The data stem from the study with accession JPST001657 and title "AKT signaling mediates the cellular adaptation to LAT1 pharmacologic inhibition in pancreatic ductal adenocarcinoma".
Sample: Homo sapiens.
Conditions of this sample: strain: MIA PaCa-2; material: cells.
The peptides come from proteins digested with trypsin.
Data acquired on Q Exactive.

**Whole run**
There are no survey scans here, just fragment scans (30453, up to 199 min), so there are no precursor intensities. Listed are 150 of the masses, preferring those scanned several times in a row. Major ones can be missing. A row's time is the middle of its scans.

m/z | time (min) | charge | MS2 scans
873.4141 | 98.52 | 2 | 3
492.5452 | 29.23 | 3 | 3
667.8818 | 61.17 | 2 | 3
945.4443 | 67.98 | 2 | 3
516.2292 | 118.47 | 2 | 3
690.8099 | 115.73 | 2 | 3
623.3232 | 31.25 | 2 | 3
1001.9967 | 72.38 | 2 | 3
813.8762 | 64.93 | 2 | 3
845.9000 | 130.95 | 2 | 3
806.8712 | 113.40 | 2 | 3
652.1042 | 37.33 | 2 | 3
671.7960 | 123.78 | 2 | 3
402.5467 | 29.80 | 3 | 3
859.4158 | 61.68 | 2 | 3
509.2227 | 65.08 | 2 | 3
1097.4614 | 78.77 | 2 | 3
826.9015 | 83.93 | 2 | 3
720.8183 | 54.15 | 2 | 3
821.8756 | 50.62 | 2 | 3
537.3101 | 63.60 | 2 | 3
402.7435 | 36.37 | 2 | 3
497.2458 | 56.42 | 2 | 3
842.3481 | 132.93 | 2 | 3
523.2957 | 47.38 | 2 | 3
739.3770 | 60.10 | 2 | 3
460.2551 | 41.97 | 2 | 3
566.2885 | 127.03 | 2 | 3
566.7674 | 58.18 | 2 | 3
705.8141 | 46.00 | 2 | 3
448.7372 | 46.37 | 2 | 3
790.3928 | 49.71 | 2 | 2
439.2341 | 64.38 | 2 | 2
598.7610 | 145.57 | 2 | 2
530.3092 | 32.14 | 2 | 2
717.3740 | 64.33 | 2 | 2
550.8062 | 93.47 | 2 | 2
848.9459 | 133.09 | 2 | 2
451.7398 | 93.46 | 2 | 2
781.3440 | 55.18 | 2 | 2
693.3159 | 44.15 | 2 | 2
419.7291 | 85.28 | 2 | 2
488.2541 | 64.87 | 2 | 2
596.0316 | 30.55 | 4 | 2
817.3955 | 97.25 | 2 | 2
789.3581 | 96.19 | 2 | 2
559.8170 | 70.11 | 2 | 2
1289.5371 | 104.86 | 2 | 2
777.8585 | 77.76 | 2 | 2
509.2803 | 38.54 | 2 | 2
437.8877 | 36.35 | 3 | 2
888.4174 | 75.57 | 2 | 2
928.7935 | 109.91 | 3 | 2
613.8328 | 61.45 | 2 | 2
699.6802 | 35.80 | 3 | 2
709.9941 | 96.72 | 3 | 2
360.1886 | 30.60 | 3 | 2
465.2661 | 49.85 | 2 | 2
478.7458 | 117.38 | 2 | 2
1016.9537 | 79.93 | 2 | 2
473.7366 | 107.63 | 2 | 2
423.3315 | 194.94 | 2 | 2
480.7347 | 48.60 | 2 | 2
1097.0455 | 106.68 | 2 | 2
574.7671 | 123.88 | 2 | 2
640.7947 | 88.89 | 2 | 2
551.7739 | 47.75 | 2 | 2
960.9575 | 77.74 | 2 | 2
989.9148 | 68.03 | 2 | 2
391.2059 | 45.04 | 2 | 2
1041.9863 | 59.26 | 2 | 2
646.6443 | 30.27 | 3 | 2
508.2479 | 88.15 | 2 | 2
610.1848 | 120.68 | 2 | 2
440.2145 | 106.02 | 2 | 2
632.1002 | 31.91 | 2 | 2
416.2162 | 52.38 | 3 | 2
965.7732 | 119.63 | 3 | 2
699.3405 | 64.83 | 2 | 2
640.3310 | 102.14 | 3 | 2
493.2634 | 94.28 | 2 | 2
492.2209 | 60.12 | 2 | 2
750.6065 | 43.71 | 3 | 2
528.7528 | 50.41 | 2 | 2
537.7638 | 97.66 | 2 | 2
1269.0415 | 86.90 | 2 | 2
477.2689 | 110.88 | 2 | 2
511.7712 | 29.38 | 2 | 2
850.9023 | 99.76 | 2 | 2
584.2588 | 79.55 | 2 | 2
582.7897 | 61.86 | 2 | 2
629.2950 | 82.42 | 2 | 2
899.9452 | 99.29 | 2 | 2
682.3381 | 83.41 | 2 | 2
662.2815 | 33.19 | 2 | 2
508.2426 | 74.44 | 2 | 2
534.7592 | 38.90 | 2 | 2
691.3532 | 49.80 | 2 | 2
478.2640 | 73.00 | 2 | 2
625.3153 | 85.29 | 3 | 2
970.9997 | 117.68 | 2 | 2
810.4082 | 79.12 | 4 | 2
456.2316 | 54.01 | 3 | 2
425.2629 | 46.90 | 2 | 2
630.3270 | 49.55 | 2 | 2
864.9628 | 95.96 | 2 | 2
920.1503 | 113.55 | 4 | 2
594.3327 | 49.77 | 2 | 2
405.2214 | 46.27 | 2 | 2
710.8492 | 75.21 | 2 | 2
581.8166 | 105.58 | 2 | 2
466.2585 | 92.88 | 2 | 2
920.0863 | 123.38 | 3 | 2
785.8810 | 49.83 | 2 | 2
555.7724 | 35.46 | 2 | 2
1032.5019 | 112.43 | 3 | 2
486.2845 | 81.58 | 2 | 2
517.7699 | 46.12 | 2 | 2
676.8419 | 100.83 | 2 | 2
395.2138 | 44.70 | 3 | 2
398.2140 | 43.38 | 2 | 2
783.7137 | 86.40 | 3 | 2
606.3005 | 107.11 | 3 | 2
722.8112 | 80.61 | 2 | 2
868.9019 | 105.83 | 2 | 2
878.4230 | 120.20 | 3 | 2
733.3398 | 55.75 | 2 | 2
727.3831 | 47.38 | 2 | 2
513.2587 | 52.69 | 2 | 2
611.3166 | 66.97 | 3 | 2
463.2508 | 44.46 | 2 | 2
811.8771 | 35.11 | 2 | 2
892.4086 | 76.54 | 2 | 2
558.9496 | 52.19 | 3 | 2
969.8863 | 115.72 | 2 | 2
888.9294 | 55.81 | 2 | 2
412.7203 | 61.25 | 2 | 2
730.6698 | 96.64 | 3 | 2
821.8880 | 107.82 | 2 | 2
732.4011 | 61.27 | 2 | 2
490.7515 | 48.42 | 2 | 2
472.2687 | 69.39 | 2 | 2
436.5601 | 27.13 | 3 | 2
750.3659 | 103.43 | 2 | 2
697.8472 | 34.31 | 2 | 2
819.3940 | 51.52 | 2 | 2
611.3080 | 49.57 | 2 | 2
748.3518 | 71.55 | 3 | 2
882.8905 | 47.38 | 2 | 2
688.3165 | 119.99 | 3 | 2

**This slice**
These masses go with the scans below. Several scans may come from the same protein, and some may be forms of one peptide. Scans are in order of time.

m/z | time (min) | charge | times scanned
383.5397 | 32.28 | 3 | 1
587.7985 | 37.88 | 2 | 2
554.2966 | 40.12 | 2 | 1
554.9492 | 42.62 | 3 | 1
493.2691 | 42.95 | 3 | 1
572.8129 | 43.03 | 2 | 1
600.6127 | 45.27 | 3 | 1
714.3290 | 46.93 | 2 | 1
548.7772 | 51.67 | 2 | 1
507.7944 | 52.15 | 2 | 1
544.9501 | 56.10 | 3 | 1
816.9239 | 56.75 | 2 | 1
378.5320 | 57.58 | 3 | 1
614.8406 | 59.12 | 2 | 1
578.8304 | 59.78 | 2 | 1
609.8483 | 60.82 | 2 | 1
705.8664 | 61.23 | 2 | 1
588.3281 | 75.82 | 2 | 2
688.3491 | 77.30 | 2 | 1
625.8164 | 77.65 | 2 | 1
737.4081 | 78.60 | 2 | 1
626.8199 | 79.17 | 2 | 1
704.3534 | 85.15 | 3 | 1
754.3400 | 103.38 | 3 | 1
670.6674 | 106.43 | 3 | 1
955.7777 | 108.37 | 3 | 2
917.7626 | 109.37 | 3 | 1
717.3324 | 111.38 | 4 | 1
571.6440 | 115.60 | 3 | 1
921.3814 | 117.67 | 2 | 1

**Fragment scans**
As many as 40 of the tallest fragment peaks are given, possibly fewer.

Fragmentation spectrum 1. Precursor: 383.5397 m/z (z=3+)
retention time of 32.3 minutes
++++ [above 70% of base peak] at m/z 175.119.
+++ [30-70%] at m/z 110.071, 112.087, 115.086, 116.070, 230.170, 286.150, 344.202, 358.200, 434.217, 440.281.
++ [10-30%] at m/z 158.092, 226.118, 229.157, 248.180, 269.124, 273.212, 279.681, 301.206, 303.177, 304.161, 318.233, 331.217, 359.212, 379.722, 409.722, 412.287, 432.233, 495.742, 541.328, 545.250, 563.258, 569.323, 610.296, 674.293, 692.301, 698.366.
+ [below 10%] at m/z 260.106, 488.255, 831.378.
Peak identities: y1 at 175.119, y2 at 303.177, y3 at 434.217, y4 at 563.258, y5 at 692.301, b1 at 301.206, b2++ at 229.157, b4++ at 358.200, y1-NH3 at 158.092, y2-NH3 at 286.150, y4-H2O at 545.250, y5-H2O at 674.293, y6-NH3 at 831.378, b2-NH3 at 440.281, b3-NH3 at 569.323, b4-NH3 at 698.366, a1 at 273.212, internal MQ at 260.106, Imm-R-NH3 at 112.087, cleaved tag at 230.170
Match: (tmt)-AREEMQR
Certainty: high, 99%
Protein: Pre-mRNA-splicing factor CWC25 homolog (CWC25, Q9NXE8)

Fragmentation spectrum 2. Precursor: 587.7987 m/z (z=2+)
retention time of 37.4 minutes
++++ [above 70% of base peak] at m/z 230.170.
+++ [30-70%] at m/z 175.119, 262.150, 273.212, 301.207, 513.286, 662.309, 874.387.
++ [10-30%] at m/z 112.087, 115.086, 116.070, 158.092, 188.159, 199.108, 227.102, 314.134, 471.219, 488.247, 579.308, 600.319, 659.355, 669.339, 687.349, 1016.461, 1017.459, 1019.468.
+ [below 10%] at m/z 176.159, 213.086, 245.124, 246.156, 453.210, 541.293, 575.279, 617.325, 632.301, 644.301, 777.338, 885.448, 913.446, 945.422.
Peak identities: y1 at 175.119, y2 at 262.150, y4 at 488.247, y5 at 575.279, y6 at 662.309, y7 at 777.338, y8 at 874.387, b1 at 301.207, b3 at 513.286, b4 at 600.319, b5 at 687.349, b7 at 913.446, y1-NH3 at 158.092, y2-NH3 at 245.124, y4-NH3 at 471.219, y6-H2O at 644.301, b5-H2O at 669.339, a1 at 273.212, a5 at 659.355, a7 at 885.448, internal PE-CO at 199.108, internal PD at 213.086, internal PE at 227.102, internal SPE at 314.134, Imm-R-NH3 at 112.087, cleaved tag at 230.170
Match: (tmt)-APDSSPESR
Certainty: high, 99%
Protein: Nesprin-2 (SYNE2, Q8WXH0)

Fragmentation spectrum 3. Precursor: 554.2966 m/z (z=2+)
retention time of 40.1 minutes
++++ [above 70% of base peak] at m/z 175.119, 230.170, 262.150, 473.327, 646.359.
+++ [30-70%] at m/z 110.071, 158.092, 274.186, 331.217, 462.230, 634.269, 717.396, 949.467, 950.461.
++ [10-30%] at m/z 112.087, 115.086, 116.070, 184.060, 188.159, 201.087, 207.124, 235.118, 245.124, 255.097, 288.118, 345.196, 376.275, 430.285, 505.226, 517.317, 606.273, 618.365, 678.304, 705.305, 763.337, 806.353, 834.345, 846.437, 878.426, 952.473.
Peak identities: y1 at 175.119, y2 at 262.150, y4 at 462.230, y6 at 678.304, b1 at 331.217, b2 at 430.285, b3 at 517.317, b4 at 646.359, b5 at 717.396, b6 at 846.437, y1-NH3 at 158.092, y2-NH3 at 245.124, a4 at 618.365, internal EA at 201.087, internal SEA at 288.118, Imm-R-NH3 at 112.087, cleaved tag at 230.170
Match: (tmt)-TVSEAESR
Certainty: high, 99%
Protein: Golgi apparatus membrane protein TVP23 homolog B (TVP23B, Q9NYZ1) (or a close relative)
Probable second peptide in the scan: (tmt)-DC(cam)EAEVR (2+, m/z 554.27): y2 at 274.186, b2 at 505.226, b3 at 634.269, b4 at 705.305, y6 at 763.337, b5 at 834.345

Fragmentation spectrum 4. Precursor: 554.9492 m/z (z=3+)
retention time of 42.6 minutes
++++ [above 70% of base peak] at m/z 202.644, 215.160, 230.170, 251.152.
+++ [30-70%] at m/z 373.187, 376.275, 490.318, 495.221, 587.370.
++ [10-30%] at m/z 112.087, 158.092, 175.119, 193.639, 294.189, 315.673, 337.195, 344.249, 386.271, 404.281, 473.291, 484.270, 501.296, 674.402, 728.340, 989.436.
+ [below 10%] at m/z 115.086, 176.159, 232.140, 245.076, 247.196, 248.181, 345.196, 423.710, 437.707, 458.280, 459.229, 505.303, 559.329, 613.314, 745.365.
Peak identities: y1 at 376.275, y2 at 490.318, y3 at 587.370, y3++ at 294.189, y4 at 674.402, b1 at 386.271, b1++ at 193.639, b2 at 501.296, b2++ at 251.152, b3++ at 315.673, b4 at 745.365, b4++ at 373.187, b5++ at 437.707, b6 at 989.436, b6++ at 495.221, y2-NH3 at 473.291, b2-NH3 at 484.270, b3-NH3 at 613.314, b4-NH3 at 728.340, internal N(deam)E at 245.076, Imm-R-NH3 at 112.087, cleaved tag at 230.170
Match: (tmt)-RN(deam)EDEDSPNK(tmt)
Certainty: high, 99%
Protein: Large ribosomal subunit protein eL31 (RPL31, P62899)

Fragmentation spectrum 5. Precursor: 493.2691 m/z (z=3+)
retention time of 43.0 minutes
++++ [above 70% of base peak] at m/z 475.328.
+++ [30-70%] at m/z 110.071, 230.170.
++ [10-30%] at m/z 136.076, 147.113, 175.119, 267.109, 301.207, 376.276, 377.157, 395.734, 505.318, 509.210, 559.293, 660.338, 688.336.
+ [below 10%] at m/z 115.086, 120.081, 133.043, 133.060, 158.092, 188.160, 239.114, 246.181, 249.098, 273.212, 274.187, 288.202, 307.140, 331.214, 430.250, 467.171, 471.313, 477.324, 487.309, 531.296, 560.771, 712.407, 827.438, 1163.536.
Peak identities: y1 at 376.276, y2 at 505.318, y3++ at 331.214, y4++ at 395.734, b1 at 301.207, b2 at 430.250, b3 at 559.293, b4 at 688.336, y2-H2O at 487.309, a1 at 273.212, a3 at 531.296, a4 at 660.338, cleaved tag at 230.170
Match: (tmt)-AEEEEREK(tmt)
Certainty: high, 99%
Protein: Nuclear speckle splicing regulatory protein 1 (NSRP1, Q9H0G5)

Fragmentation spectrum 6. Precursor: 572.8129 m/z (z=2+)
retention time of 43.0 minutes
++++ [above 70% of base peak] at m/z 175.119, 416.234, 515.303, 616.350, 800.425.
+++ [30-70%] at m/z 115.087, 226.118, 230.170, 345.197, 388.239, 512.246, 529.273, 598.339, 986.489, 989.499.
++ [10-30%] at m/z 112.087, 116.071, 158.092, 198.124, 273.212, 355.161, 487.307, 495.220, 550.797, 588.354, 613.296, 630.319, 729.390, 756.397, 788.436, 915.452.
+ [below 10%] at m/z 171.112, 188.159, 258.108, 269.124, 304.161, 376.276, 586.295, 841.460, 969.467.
Peak identities: y1 at 175.119, y2 at 304.161, y4 at 529.273, y5 at 630.319, y6 at 729.390, y7 at 800.425, b1 at 345.197, b2 at 416.234, b3 at 515.303, b4 at 616.350, b6 at 841.460, y1-NH3 at 158.092, y4-NH3 at 512.246, y5-NH3 at 613.296, b4-H2O at 598.339, a2 at 388.239, a3 at 487.307, a4 at 588.354, internal AV at 171.112, internal PQ-CO at 198.124, internal PQ at 226.118, internal QE at 258.108, internal PQE at 355.161, Imm-R-NH3 at 112.087, cleaved tag at 230.170
Match: (tmt)-DAVTPQER
Certainty: high, 99%
Protein: Cyanocobalamin reductase / alkylcobalamin dealkylase (MMACHC, Q9Y4U1)

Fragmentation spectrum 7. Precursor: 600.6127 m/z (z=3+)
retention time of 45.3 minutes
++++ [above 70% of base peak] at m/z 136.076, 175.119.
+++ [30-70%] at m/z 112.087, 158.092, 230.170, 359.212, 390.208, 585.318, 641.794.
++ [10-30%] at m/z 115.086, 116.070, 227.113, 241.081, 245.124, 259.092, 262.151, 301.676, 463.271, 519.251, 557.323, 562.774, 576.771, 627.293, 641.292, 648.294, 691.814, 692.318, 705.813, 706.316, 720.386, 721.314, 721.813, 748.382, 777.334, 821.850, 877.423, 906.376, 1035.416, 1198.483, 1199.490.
Peak identities: y1 at 175.119, y2 at 262.151, y3 at 390.208, y4 at 519.251, y5 at 648.294, y6 at 777.334, y7 at 906.376, y8 at 1035.416, y9 at 1198.483, y11++ at 721.314, b1 at 359.212, b3++ at 301.676, b7++ at 576.771, b8++ at 641.292, b9++ at 705.813, y1-NH3 at 158.092, y2-NH3 at 245.124, b3-NH3 at 585.318, b4-NH3 at 748.382, b5-NH3 at 877.423, internal EE-H2O at 241.081, internal EE at 259.092, Imm-R-NH3 at 112.087, Imm-Y at 136.076, cleaved tag at 230.170, b8++ 13C at 641.794, b9++ 13C at 706.316, y11++ 13C at 721.813, y9 13C at 1199.490
Match: (tmt)-ESRYEEEEEQSR
Certainty: high, 99%
Protein: FACT complex subunit SPT16 (SUPT16H, Q9Y5B9)

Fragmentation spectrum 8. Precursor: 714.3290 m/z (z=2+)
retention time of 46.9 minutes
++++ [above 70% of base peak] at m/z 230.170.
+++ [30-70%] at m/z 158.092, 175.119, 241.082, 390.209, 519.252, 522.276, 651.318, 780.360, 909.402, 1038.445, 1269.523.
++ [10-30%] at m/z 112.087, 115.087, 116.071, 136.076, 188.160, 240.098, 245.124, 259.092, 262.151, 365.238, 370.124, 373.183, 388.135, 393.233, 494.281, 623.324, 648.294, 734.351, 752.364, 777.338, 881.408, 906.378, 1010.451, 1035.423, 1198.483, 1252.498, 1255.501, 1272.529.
Relative to scan 7, the neutral mass is about 372.17 Da lighter. Recurring here: scan 7's y1, y2, y3, y4, y5, y6, y7 and y8.
Peak identities: y1 at 175.119, y2 at 262.151, y3 at 390.209, y4 at 519.252, y5 at 648.294, y6 at 777.338, y7 at 906.378, y8 at 1035.423, b1 at 393.233, b2 at 522.276, b3 at 651.318, b4 at 780.360, b5 at 909.402, b6 at 1038.445, y1-NH3 at 158.092, y2-NH3 at 245.124, y3-NH3 at 373.183, a1 at 365.238, a2 at 494.281, a3 at 623.324, a4 at 752.364, a5 at 881.408, a6 at 1010.451, internal EE-H2O at 241.082, internal EE at 259.092, internal EEE-H2O at 370.124, internal EEE at 388.135, Imm-R-NH3 at 112.087, Imm-Y at 136.076, cleaved tag at 230.170
Match: (tmt)-YEEEEEQSR
Certainty: high, 99%
Protein: FACT complex subunit SPT16 (SUPT16H, Q9Y5B9)

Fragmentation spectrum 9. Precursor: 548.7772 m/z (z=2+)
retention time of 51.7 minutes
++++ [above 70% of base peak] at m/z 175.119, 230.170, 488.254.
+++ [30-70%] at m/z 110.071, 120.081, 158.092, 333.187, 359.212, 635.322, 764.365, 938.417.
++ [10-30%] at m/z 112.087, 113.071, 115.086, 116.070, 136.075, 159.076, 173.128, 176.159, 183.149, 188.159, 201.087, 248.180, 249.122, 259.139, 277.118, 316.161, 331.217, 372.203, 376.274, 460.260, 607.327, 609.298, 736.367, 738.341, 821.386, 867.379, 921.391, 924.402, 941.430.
Peak identities: y1 at 175.119, y3 at 333.187, y5 at 609.298, y6 at 738.341, b1 at 359.212, b2 at 488.254, b3 at 635.322, b4 at 764.365, b5 at 821.386, y1-NH3 at 158.092, y2-NH3 at 259.139, y3-NH3 at 316.161, a1 at 331.217, a2 at 460.260, a3 at 607.327, a4 at 736.367, internal GT at 159.076, internal EF-CO at 249.122, internal EF at 277.118, Imm-R-NH3 at 112.087, Imm-F at 120.081, cleaved tag at 230.170
Match: (tmt)-EEFEGTR
Certainty: high, 99%
Protein: Nesprin-2 (SYNE2, Q8WXH0)

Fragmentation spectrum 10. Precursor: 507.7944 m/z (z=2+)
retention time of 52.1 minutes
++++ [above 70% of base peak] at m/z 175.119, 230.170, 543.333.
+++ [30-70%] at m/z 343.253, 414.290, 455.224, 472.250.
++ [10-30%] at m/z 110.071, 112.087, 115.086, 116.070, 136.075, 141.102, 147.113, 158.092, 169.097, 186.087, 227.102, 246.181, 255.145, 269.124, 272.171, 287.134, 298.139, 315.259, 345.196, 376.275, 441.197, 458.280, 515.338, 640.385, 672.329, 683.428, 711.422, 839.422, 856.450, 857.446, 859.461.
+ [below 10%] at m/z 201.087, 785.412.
Peak identities: y1 at 175.119, y4 at 472.250, y6 at 672.329, b1 at 343.253, b2 at 414.290, b3 at 543.333, b4 at 640.385, b5 at 711.422, y1-NH3 at 158.092, y2-NH3 at 287.134, y4-NH3 at 455.224, a1 at 315.259, a3 at 515.338, a5 at 683.428, internal PA-CO at 141.102, internal PA at 169.097, internal AE at 201.087, internal EP at 227.102, internal AEP at 298.139, Imm-R-NH3 at 112.087, cleaved tag at 230.170
Match: (tmt)-LAEPAER
Certainty: high, 99%
Protein: La-related protein 4B (LARP4B, Q92615) (or a close relative)

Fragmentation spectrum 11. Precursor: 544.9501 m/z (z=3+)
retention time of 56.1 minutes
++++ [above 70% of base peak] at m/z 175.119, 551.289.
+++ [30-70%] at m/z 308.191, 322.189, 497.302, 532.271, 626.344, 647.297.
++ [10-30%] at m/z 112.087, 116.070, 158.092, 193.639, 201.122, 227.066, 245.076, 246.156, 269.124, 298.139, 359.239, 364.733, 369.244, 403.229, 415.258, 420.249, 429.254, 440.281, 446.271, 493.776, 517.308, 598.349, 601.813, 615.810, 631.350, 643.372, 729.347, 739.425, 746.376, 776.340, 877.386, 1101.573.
Peak identities: y1 at 175.119, y3 at 403.229, y4 at 532.271, y5 at 647.297, y6 at 776.340, y7 at 877.386, b1++ at 193.639, b4 at 643.372, b4++ at 322.189, b6++ at 429.254, b7++ at 493.776, b8 at 1101.573, b8++ at 551.289, b9++ at 615.810, y1-NH3 at 158.092, b2-NH3 at 440.281, b3-NH3 at 497.302, b4-NH3 at 626.344, b5-NH3 at 739.425, b6-H2O++ at 420.249, internal ED-H2O at 227.066, internal ED at 245.076, Imm-R-NH3 at 112.087
Match: (tmt)-RAGELTEDEVER
Certainty: high, 99%
Protein: Small ribosomal subunit protein uS13 (RPS18, P62269)

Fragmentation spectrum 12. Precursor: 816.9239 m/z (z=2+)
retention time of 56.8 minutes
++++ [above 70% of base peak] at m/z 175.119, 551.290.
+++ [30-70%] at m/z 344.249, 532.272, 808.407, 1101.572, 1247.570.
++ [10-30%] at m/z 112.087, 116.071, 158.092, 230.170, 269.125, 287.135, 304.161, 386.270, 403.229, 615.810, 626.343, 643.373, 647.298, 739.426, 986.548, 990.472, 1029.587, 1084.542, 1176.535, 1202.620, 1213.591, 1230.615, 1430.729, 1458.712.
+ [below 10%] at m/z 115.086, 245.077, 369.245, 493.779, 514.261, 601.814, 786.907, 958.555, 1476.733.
Same neutral mass as scan 11, at another charge. Shared peaks include scan 11's b7++, b8, b8++, b9++, y1, y3, y4 and y5.
Peak identities: y1 at 175.119, y2 at 304.161, y3 at 403.229, y4 at 532.272, y5 at 647.298, y8 at 990.472, y10 at 1176.535, y11 at 1247.570, b1 at 386.270, b4 at 643.373, b7 at 986.548, b7++ at 493.779, b8 at 1101.572, b8++ at 551.290, b9 at 1230.615, b9++ at 615.810, b11 at 1458.712, y1-NH3 at 158.092, y2-NH3 at 287.135, y4-H2O at 514.261, b4-NH3 at 626.343, b5-NH3 at 739.426, b8-NH3 at 1084.542, b9-NH3 at 1213.591, a7 at 958.555, a9 at 1202.620, a11 at 1430.729, p-NH3++ at 808.407, internal ED at 245.077, Imm-R-NH3 at 112.087, cleaved tag at 230.170
Match: (tmt)-RAGELTEDEVER
Certainty: high, 99%
Protein: Small ribosomal subunit protein uS13 (RPS18, P62269)

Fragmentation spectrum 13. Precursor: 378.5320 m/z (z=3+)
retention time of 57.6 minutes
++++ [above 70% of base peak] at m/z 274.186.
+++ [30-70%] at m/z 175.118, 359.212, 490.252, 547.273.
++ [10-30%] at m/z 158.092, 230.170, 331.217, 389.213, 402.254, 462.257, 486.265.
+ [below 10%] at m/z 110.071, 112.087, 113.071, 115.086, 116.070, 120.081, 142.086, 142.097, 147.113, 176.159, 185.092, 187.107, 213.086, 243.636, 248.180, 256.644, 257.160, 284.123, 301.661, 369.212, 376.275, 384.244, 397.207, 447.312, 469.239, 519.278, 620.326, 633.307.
Peak identities: y1 at 175.118, y2 at 274.186, y3 at 389.213, y4 at 486.265, y4++ at 243.636, b1 at 359.212, b2 at 490.252, b3 at 547.273, y1-NH3 at 158.092, y2-NH3 at 257.160, y4-NH3 at 469.239, a1 at 331.217, a2 at 462.257, a3 at 519.278, internal PD-CO at 185.092, internal PD at 213.086, Imm-R-NH3 at 112.087, cleaved tag at 230.170
Match: (tmt)-EMGTPDVR
Certainty: high, 99%
Protein: Large ribosomal subunit protein eL31 (RPL31, P62899)

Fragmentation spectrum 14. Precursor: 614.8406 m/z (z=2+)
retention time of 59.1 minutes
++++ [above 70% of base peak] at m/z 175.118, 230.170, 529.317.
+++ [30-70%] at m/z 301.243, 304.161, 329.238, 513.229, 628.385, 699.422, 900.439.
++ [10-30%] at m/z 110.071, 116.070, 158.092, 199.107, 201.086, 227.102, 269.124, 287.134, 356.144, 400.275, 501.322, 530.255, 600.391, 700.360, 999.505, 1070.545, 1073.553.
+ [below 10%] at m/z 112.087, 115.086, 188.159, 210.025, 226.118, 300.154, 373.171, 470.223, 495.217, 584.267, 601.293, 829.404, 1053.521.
Peak identities: y1 at 175.118, y2 at 304.161, y4 at 530.255, y5 at 601.293, y6 at 700.360, y7 at 829.404, y8 at 900.439, b1 at 329.238, b2 at 400.275, b3 at 529.317, b4 at 628.385, b5 at 699.422, y1-NH3 at 158.092, y2-NH3 at 287.134, y4-NH3 at 513.229, y5-NH3 at 584.267, a1 at 301.243, a3 at 501.322, a4 at 600.391, internal PE-CO at 199.107, internal AE at 201.086, internal PE at 227.102, internal AEV at 300.154, internal PEE at 356.144, Imm-R-NH3 at 112.087, cleaved tag at 230.170
Match: (tmt)-VAEVAPEER
Certainty: high, 99%
Protein: Splicing regulator SDE2 (SDE2, Q6IQ49)

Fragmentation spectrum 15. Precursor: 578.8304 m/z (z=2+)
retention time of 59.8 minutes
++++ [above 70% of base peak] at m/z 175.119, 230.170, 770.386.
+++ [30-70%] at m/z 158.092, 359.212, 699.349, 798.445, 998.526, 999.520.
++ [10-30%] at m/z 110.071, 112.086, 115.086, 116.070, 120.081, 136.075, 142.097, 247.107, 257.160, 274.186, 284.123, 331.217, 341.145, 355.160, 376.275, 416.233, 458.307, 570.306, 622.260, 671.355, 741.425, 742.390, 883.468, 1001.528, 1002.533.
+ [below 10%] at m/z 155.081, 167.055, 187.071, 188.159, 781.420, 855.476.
Peak identities: y1 at 175.119, y2 at 274.186, y4 at 458.307, y7 at 741.425, y8 at 798.445, b1 at 359.212, b2 at 416.233, b4 at 570.306, b5 at 699.349, b6 at 770.386, b7 at 883.468, y1-NH3 at 158.092, y2-NH3 at 257.160, y8-NH3 at 781.420, a1 at 331.217, a5 at 671.355, a6 at 742.390, a7 at 855.476, internal GP at 155.081, internal GE at 187.071, internal PGE at 284.123, internal GPGE at 341.145, internal PGEA at 355.160, Imm-R-NH3 at 112.086, cleaved tag at 230.170
Match: (tmt)-EGPGEAIVR
Certainty: high, 99%
Protein: Neural cell adhesion molecule L1 (L1CAM, P32004)

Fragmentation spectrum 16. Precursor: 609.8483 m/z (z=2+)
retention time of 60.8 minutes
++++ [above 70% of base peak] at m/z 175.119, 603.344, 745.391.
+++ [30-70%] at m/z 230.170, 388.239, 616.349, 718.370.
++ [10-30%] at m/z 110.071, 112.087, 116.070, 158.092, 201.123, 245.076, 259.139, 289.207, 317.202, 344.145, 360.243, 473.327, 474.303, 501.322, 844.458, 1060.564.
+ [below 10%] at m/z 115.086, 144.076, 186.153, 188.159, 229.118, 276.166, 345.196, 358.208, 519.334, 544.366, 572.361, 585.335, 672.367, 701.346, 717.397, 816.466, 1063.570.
Peak identities: y1 at 175.119, y2 at 276.166, y4 at 474.303, y5 at 603.344, y6 at 718.370, b1 at 317.202, b2 at 388.239, b3 at 501.322, b4 at 616.349, b5 at 745.391, b6 at 844.458, y1-NH3 at 158.092, y2-NH3 at 259.139, y3-NH3 at 358.208, y5-H2O at 585.335, y6-NH3 at 701.346, a1 at 289.207, a2 at 360.243, a3 at 473.327, a5 at 717.397, a6 at 816.466, internal VT at 201.123, internal IN(deam) at 229.118, internal N(deam)E at 245.076, internal N(deam)EV at 344.145, Imm-R-NH3 at 112.087, cleaved tag at 230.170
Match: (tmt)-SAIN(deam)EVVTR
Certainty: high, 99%
Protein: Large ribosomal subunit protein eL31 (RPL31, P62899)

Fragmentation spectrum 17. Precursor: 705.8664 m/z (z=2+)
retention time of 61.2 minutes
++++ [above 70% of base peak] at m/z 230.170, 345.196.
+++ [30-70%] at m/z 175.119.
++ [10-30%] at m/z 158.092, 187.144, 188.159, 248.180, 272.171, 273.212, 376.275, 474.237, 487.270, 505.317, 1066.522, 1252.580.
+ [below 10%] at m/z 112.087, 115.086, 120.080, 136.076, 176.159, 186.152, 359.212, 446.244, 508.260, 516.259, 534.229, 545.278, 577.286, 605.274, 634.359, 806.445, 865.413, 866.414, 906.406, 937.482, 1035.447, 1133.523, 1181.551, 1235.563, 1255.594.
Peak identities: y1 at 376.275, y2 at 505.317, y3 at 634.359, y5 at 806.445, y6 at 937.482, y7 at 1066.522, b1 at 345.196, b2 at 474.237, b3 at 605.274, b6 at 906.406, b7 at 1035.447, a2 at 446.244, a3 at 577.286, cleaved tag at 230.170
Match: (tmt)-N(deam)EMTAEEK(tmt)
Certainty: high, 99%
Protein: FACT complex subunit SPT16 (SUPT16H, Q9Y5B9)

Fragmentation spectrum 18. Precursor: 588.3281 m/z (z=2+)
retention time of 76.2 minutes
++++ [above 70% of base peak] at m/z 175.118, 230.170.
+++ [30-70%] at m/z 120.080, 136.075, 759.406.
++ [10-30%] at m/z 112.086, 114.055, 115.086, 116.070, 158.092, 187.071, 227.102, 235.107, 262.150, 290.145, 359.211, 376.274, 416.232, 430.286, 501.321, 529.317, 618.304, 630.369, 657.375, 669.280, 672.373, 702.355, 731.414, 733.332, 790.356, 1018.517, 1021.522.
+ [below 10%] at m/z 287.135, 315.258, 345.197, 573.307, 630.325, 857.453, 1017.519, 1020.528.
Peak identities: y1 at 175.118, b2 at 430.286, b3 at 501.321, b4 at 630.369, b5 at 759.406, y1-NH3 at 158.092, y2-NH3 at 287.135, a1 at 315.258, a5 at 731.414, Imm-R-NH3 at 112.086, cleaved tag at 230.170
Match: (tmt)-LSAEELER
Certainty: high, 98%
Protein: Pre-mRNA-splicing factor CWC25 homolog (CWC25, Q9NXE8)

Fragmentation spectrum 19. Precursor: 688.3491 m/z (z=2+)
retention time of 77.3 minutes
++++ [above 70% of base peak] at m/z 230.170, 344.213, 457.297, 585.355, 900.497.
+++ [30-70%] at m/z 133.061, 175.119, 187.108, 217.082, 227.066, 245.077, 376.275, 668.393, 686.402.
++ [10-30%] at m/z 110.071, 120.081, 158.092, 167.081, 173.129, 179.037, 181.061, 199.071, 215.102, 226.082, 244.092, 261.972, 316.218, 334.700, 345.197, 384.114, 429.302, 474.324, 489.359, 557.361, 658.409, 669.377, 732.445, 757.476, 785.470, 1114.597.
Peak identities: y1 at 133.061, b1 at 344.213, b2 at 457.297, b3 at 585.355, b4 at 686.402, b5 at 785.470, b6 at 900.497, b8 at 1114.597, y2-H2O at 244.092, y2-NH3 at 245.077, b4-H2O at 668.393, b4-NH3 at 669.377, a1 at 316.218, a2 at 429.302, a3 at 557.361, a4 at 658.409, a5 at 757.476, internal VN(deam)-CO at 187.108, internal VN(deam) at 215.102, cleaved tag at 230.170
Match: (tmt)-NLQTVN(deam)VDEN
Certainty: high, 99%
Protein: Large ribosomal subunit protein eL31 (RPL31, P62899)

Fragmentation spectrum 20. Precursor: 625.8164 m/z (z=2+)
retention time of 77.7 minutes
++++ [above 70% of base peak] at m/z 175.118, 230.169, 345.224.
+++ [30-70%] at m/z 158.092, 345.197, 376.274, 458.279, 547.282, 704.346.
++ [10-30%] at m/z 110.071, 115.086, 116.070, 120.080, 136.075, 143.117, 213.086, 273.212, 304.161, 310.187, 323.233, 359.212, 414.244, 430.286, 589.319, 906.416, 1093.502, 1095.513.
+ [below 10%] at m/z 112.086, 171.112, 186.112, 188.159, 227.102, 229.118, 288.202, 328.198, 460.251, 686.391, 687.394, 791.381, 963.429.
Peak identities: y1 at 175.118, y2 at 288.202, y3 at 345.224, y4 at 460.251, y5 at 547.282, b1 at 345.197, b2 at 458.279, b3 at 589.319, b4 at 704.346, b5 at 791.381, b7 at 963.429, y1-NH3 at 158.092, y3-NH3 at 328.198, a2 at 430.286, internal GI-CO at 143.117, internal GI at 171.112, Imm-R-NH3 at 112.086, cleaved tag at 230.169
Match: (tmt)-DLMDSN(deam)GIR
Certainty: high, 99%
Protein: DnaJ homolog subfamily C member 13 (DNAJC13, O75165)

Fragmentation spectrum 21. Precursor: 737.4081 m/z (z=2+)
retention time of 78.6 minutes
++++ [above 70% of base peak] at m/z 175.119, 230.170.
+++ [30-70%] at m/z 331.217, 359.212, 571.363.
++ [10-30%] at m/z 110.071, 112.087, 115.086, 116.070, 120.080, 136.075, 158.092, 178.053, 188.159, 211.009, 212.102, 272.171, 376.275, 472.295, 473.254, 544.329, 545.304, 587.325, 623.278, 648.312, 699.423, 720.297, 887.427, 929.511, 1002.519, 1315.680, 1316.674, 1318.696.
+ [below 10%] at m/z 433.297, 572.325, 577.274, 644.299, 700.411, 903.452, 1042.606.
Peak identities: y1 at 175.119, y4 at 545.304, y7 at 903.452, y8 at 1002.519, b1 at 359.212, b2 at 472.295, b3 at 571.363, b4 at 699.423, b6 at 929.511, y1-NH3 at 158.092, a1 at 331.217, Imm-R-NH3 at 112.087, cleaved tag at 230.170
Match: (tmt)-ELVQTEIQER
Certainty: high, 99%
Protein: Nesprin-2 (SYNE2, Q8WXH0)

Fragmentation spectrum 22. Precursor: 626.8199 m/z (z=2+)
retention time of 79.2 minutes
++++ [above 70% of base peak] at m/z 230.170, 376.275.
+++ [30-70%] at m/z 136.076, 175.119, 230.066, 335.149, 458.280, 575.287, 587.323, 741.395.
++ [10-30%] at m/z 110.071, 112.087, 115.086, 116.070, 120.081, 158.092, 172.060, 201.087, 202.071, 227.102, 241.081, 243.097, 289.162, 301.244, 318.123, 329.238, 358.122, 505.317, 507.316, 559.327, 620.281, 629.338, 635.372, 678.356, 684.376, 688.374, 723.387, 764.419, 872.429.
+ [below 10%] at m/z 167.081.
Peak identities: y1 at 175.119, y2 at 289.162, y5 at 678.356, b3 at 575.287, b4 at 688.374, y1-NH3 at 158.092, Imm-R-NH3 at 112.087, Imm-F at 120.081, cleaved tag at 230.170
Match: (tmt)-TEDLFENR
Certainty: medium, 65%
Protein: La-related protein 4B (LARP4B, Q92615), if the peptide is right

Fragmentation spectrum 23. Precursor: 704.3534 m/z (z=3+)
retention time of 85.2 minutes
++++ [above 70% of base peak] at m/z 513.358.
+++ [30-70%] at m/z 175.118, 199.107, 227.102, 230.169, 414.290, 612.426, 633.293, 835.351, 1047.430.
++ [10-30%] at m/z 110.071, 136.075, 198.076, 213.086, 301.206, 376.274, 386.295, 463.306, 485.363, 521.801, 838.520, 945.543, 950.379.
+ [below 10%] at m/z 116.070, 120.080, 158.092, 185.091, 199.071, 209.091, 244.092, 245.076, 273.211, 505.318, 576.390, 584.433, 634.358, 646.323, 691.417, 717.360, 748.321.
Peak identities: y1 at 175.118, y5 at 633.293, y6 at 748.321, y7 at 835.351, y8 at 950.379, y9 at 1047.430, b1 at 301.206, b2 at 414.290, b3 at 513.358, b4 at 612.426, b6 at 838.520, y1-NH3 at 158.092, a1 at 273.211, a2 at 386.295, a3 at 485.363, a4 at 584.433, internal PD-CO at 185.091, internal PE-CO at 199.107, internal PE-H2O at 209.091, internal PD at 213.086, internal PE at 227.102, cleaved tag at 230.169
Match: (tmt)-ALVVPEPEPDSDSNQER
Certainty: high, 99%
Protein: E3 ubiquitin-protein ligase BRE1A (RNF20, Q5VTR2)

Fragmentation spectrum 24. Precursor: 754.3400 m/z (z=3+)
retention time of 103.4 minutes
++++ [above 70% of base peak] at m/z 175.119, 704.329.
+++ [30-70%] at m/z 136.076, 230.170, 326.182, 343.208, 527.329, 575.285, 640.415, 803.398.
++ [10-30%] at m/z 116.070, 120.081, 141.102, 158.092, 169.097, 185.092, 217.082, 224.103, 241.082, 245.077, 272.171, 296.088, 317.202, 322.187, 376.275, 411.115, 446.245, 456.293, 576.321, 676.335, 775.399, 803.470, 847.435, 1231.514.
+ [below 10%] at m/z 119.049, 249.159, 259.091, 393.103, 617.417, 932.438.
Peak identities: y1 at 175.119, y3 at 343.208, y4 at 456.293, y5 at 527.329, y6 at 640.415, y7 at 803.470, b1 at 317.202, b2 at 446.245, b3 at 575.285, b4 at 704.329, b5 at 803.398, b6 at 932.438, y1-NH3 at 158.092, y3-NH3 at 326.182, b9-H3PO4 at 1231.514, a4 at 676.335, a5 at 775.399, internal PA-CO at 141.102, internal PA at 169.097, internal DE-CO at 217.082, internal EE-H2O at 241.082, internal DE at 245.077, internal EE at 259.091, Imm-Y at 136.076, cleaved tag at 230.170
Match: (tmt)-SEEEVES(ph)DDEYLALPAR
Certainty: high, 99%
Protein: Centrosomal protein of 68 kDa (CEP68, Q76N32)

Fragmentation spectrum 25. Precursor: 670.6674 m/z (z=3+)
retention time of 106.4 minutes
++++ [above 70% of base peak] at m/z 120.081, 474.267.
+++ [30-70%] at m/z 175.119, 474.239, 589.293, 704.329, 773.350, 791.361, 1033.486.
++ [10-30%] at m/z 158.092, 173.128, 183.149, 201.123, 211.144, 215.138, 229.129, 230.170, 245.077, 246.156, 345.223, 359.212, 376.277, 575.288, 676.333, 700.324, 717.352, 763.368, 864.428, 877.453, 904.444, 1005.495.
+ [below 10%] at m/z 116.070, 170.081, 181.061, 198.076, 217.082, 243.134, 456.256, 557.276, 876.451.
Peak identities: y1 at 175.119, y2 at 246.156, y3 at 345.223, y4 at 474.267, y5 at 589.293, y6 at 717.352, y7 at 864.428, b1 at 359.212, b2 at 474.239, b3 at 575.288, b4 at 704.329, b5 at 791.361, b6 at 904.444, b7 at 1033.486, y1-NH3 at 158.092, y2-NH3 at 229.129, y4-H2O at 456.256, y6-NH3 at 700.324, b3-H2O at 557.276, b5-H2O at 773.350, a4 at 676.333, a5 at 763.368, a6 at 876.451, p++ at 1005.495, internal SL-CO at 173.128, internal SL at 201.123, internal LE-CO at 215.138, internal DT at 217.082, internal LE at 243.134, internal N(deam)E at 245.077, Imm-F at 120.081, cleaved tag at 230.170
Match: (tmt)-EDTESLEIFQN(deam)EVAR
Certainty: high, 99%
Protein: Endoplasmic reticulum resident protein 44 (ERP44, Q9BS26)

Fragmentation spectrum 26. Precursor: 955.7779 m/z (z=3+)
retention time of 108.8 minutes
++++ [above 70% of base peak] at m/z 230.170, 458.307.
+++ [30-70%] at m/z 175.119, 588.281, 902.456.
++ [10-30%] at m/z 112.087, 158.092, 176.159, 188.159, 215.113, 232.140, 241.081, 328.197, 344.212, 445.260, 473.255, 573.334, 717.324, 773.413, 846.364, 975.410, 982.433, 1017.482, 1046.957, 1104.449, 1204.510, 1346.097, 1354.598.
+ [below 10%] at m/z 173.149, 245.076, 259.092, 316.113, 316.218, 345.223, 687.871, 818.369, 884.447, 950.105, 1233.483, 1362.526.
Peak identities: y1 at 175.119, y2 at 232.140, y3 at 345.223, y4 at 458.307, y5 at 573.334, y7 at 773.413, y8 at 902.456, y9 at 1017.482, y10++ at 687.871, b1 at 344.212, b2 at 473.255, b3 at 588.281, b4 at 717.324, b5 at 846.364, b6 at 975.410, b7 at 1104.449, b8 at 1233.483, b9 at 1362.526, b12++ at 982.433, b13++ at 1046.957, b16++ at 1204.510, b19++ at 1346.097, y1-NH3 at 158.092, y2-NH3 at 215.113, y3-NH3 at 328.197, y8-H2O at 884.447, a1 at 316.218, a2 at 445.260, a5 at 818.369, p-NH3+++ at 950.105, internal EE-H2O at 241.081, internal ED at 245.076, internal EE at 259.092, internal DEA at 316.113, Imm-R-NH3 at 112.087, cleaved tag at 230.170
Match: (tmt)-NEDEEEEEEEK(tmt)DEAEDLLGR
Certainty: high, 99%
Protein: FACT complex subunit SPT16 (SUPT16H, Q9Y5B9)

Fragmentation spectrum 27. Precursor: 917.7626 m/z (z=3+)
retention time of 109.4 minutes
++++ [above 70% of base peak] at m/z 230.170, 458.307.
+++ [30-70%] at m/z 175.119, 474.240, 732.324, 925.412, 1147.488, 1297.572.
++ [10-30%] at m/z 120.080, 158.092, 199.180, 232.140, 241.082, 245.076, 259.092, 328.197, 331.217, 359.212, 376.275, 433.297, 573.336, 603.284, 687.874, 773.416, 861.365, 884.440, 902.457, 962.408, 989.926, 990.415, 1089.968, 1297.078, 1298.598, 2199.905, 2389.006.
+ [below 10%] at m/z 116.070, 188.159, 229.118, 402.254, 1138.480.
Compared with scan 26, the neutral mass is about 114.05 Da lighter. Recurring here: scan 26's y1, y2, y4, y5, y7, y8 and y10++. Shifted by that mass: that scan's b2 to 359.212 (b1 here), b3 to 474.240 (b2 here), b4 to 603.284 (b3 here), b5 to 732.324 (b4 here), b6 to 861.365 (b5 here).
Peak identities: y1 at 175.119, y2 at 232.140, y4 at 458.307, y5 at 573.336, y7 at 773.416, y8 at 902.457, y10++ at 687.874, b1 at 359.212, b2 at 474.240, b3 at 603.284, b4 at 732.324, b5 at 861.365, b6 at 990.415, b11++ at 925.412, b12++ at 989.926, b14++ at 1089.968, b15++ at 1147.488, y1-NH3 at 158.092, y3-NH3 at 328.197, y8-H2O at 884.440, b15-H2O++ at 1138.480, a1 at 331.217, a6 at 962.408, internal DL at 229.118, internal EE-H2O at 241.082, internal DE at 245.076, internal EE at 259.092, cleaved tag at 230.170
Match: (tmt)-EDEEEEEEEK(tmt)DEAEDLLGR
Certainty: high, 99%
Protein: FACT complex subunit SPT16 (SUPT16H, Q9Y5B9)

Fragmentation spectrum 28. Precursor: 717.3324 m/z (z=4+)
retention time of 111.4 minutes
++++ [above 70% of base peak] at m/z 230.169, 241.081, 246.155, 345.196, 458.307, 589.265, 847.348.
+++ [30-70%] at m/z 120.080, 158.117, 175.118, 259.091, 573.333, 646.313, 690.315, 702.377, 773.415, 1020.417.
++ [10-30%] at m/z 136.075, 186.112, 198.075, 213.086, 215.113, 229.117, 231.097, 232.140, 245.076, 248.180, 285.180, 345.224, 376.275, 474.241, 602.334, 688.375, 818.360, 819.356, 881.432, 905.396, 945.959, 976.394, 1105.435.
Against scan 26, the neutral mass is about 0.99 Da heavier. Shared peaks include scan 26's y1, y2, y3, y4, y5 and y7. Shifted by that mass: scan 26's b1 to 345.196, b2 to 474.241, b3 to 589.265, b5 to 847.348, b6 to 976.394.
Peak identities: y1 at 175.118, y2 at 232.140, y3 at 345.224, y4 at 458.307, y5 at 573.333, y6 at 702.377, y7 at 773.415, y13++ at 881.432, y14++ at 945.959, b1 at 345.196, b2 at 474.241, b3 at 589.265, b5 at 847.348, b6 at 976.394, b7 at 1105.435, y2-NH3 at 215.113, a5 at 819.356, internal DL at 229.117, internal EE-CO at 231.097, internal EE-H2O at 241.081, internal ED at 245.076, internal EE at 259.091, internal EK(tmt)D at 602.334, cleaved tag at 230.169
Match: (tmt)-N(deam)EDEEEEEEEK(tmt)DEAEDLLGR
Certainty: high, 99%
Protein: FACT complex subunit SPT16 (SUPT16H, Q9Y5B9)

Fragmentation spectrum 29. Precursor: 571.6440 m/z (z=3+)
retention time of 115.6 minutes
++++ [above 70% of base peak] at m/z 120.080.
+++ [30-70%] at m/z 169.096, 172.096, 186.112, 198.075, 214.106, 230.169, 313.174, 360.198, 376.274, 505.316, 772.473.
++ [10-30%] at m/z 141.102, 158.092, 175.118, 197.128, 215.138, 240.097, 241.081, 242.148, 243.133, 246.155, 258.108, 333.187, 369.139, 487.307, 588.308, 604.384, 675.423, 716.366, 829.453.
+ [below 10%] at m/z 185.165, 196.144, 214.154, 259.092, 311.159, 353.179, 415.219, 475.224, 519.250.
Peak identities: nothing assigned
Match: no confident match

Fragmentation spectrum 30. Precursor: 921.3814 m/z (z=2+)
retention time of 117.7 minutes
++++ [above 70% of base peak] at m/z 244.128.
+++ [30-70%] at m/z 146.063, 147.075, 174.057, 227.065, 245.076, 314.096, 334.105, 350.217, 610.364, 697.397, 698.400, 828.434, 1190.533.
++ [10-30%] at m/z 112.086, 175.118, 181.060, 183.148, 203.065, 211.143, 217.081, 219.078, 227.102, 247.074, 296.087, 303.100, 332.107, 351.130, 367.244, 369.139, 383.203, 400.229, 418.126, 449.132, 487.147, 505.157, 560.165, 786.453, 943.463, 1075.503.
Peak identities: nothing assigned
Match: unassigned

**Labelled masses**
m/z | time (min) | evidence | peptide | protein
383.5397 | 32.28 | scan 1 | (tmt)-AREEMQR | CWC25
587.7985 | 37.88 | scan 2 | (tmt)-APDSSPESR | SYNE2
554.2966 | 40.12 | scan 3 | (tmt)-TVSEAESR | TVP23B (or a close relative)
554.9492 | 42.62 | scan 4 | (tmt)-RN(deam)EDEDSPNK(tmt) | RPL31
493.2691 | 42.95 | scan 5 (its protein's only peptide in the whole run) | (tmt)-AEEEEREK(tmt) | NSRP1 (rests on one peptide)
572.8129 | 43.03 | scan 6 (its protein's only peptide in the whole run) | (tmt)-DAVTPQER | MMACHC (rests on one peptide)
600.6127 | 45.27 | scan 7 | (tmt)-ESRYEEEEEQSR | SUPT16H
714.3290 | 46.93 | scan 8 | (tmt)-YEEEEEQSR | SUPT16H
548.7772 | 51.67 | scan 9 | (tmt)-EEFEGTR | SYNE2
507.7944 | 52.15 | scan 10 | (tmt)-LAEPAER | LARP4B (or a close relative)
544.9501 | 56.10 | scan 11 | (tmt)-RAGELTEDEVER | RPS18
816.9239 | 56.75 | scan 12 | (tmt)-RAGELTEDEVER | RPS18
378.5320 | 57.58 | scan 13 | (tmt)-EMGTPDVR | RPL31
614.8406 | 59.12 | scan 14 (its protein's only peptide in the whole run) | (tmt)-VAEVAPEER | SDE2 (rests on one peptide)
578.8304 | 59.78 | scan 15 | (tmt)-EGPGEAIVR | L1CAM
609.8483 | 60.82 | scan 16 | (tmt)-SAIN(deam)EVVTR | RPL31
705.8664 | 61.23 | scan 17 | (tmt)-N(deam)EMTAEEK(tmt) | SUPT16H
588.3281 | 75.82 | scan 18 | (tmt)-LSAEELER | CWC25
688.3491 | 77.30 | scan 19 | (tmt)-NLQTVN(deam)VDEN | RPL31
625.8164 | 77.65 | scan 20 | (tmt)-DLMDSN(deam)GIR | DNAJC13
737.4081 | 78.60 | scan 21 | (tmt)-ELVQTEIQER | SYNE2
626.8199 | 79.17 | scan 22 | (tmt)-TEDLFENR (uncertain) | LARP4B, if the peptide is right
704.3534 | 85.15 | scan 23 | (tmt)-ALVVPEPEPDSDSNQER | RNF20
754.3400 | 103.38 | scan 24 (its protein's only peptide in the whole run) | (tmt)-SEEEVES(ph)DDEYLALPAR | CEP68 (rests on one peptide)
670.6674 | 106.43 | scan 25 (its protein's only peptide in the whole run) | (tmt)-EDTESLEIFQN(deam)EVAR | ERP44 (rests on one peptide)
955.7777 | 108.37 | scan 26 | (tmt)-NEDEEEEEEEK(tmt)DEAEDLLGR | SUPT16H
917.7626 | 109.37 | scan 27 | (tmt)-EDEEEEEEEK(tmt)DEAEDLLGR | SUPT16H
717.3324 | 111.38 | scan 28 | (tmt)-N(deam)EDEEEEEEEK(tmt)DEAEDLLGR | SUPT16H
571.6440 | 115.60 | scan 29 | unknown | -
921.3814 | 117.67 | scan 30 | unknown | -

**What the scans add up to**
- Scans 1 and 18: 2 peptides of Pre-mRNA-splicing factor CWC25 homolog (CWC25, Q9NXE8). These scans cover residues 49-55 and 336-343 of its 425 residues.
- Scans 2, 9 and 21: 3 peptides of Nesprin-2 (SYNE2, Q8WXH0). These scans cover residues 3072-3080, 3576-3585 and 6248-6254 of its 6885 residues.
- Scans 4, 13, 16 and 19: 4 peptides of Large ribosomal subunit protein eL31 (RPL31, P62899). These scans cover residues 15-23, 56-63, 92-101 and 116-125 of its 125 residues.
- Scans 7, 8, 17, 26, 27 and 28: 5 peptides of FACT complex subunit SPT16 (SUPT16H, Q9Y5B9). These scans cover residues 434-453, 466-473 and 1003-1014 of its 1047 residues.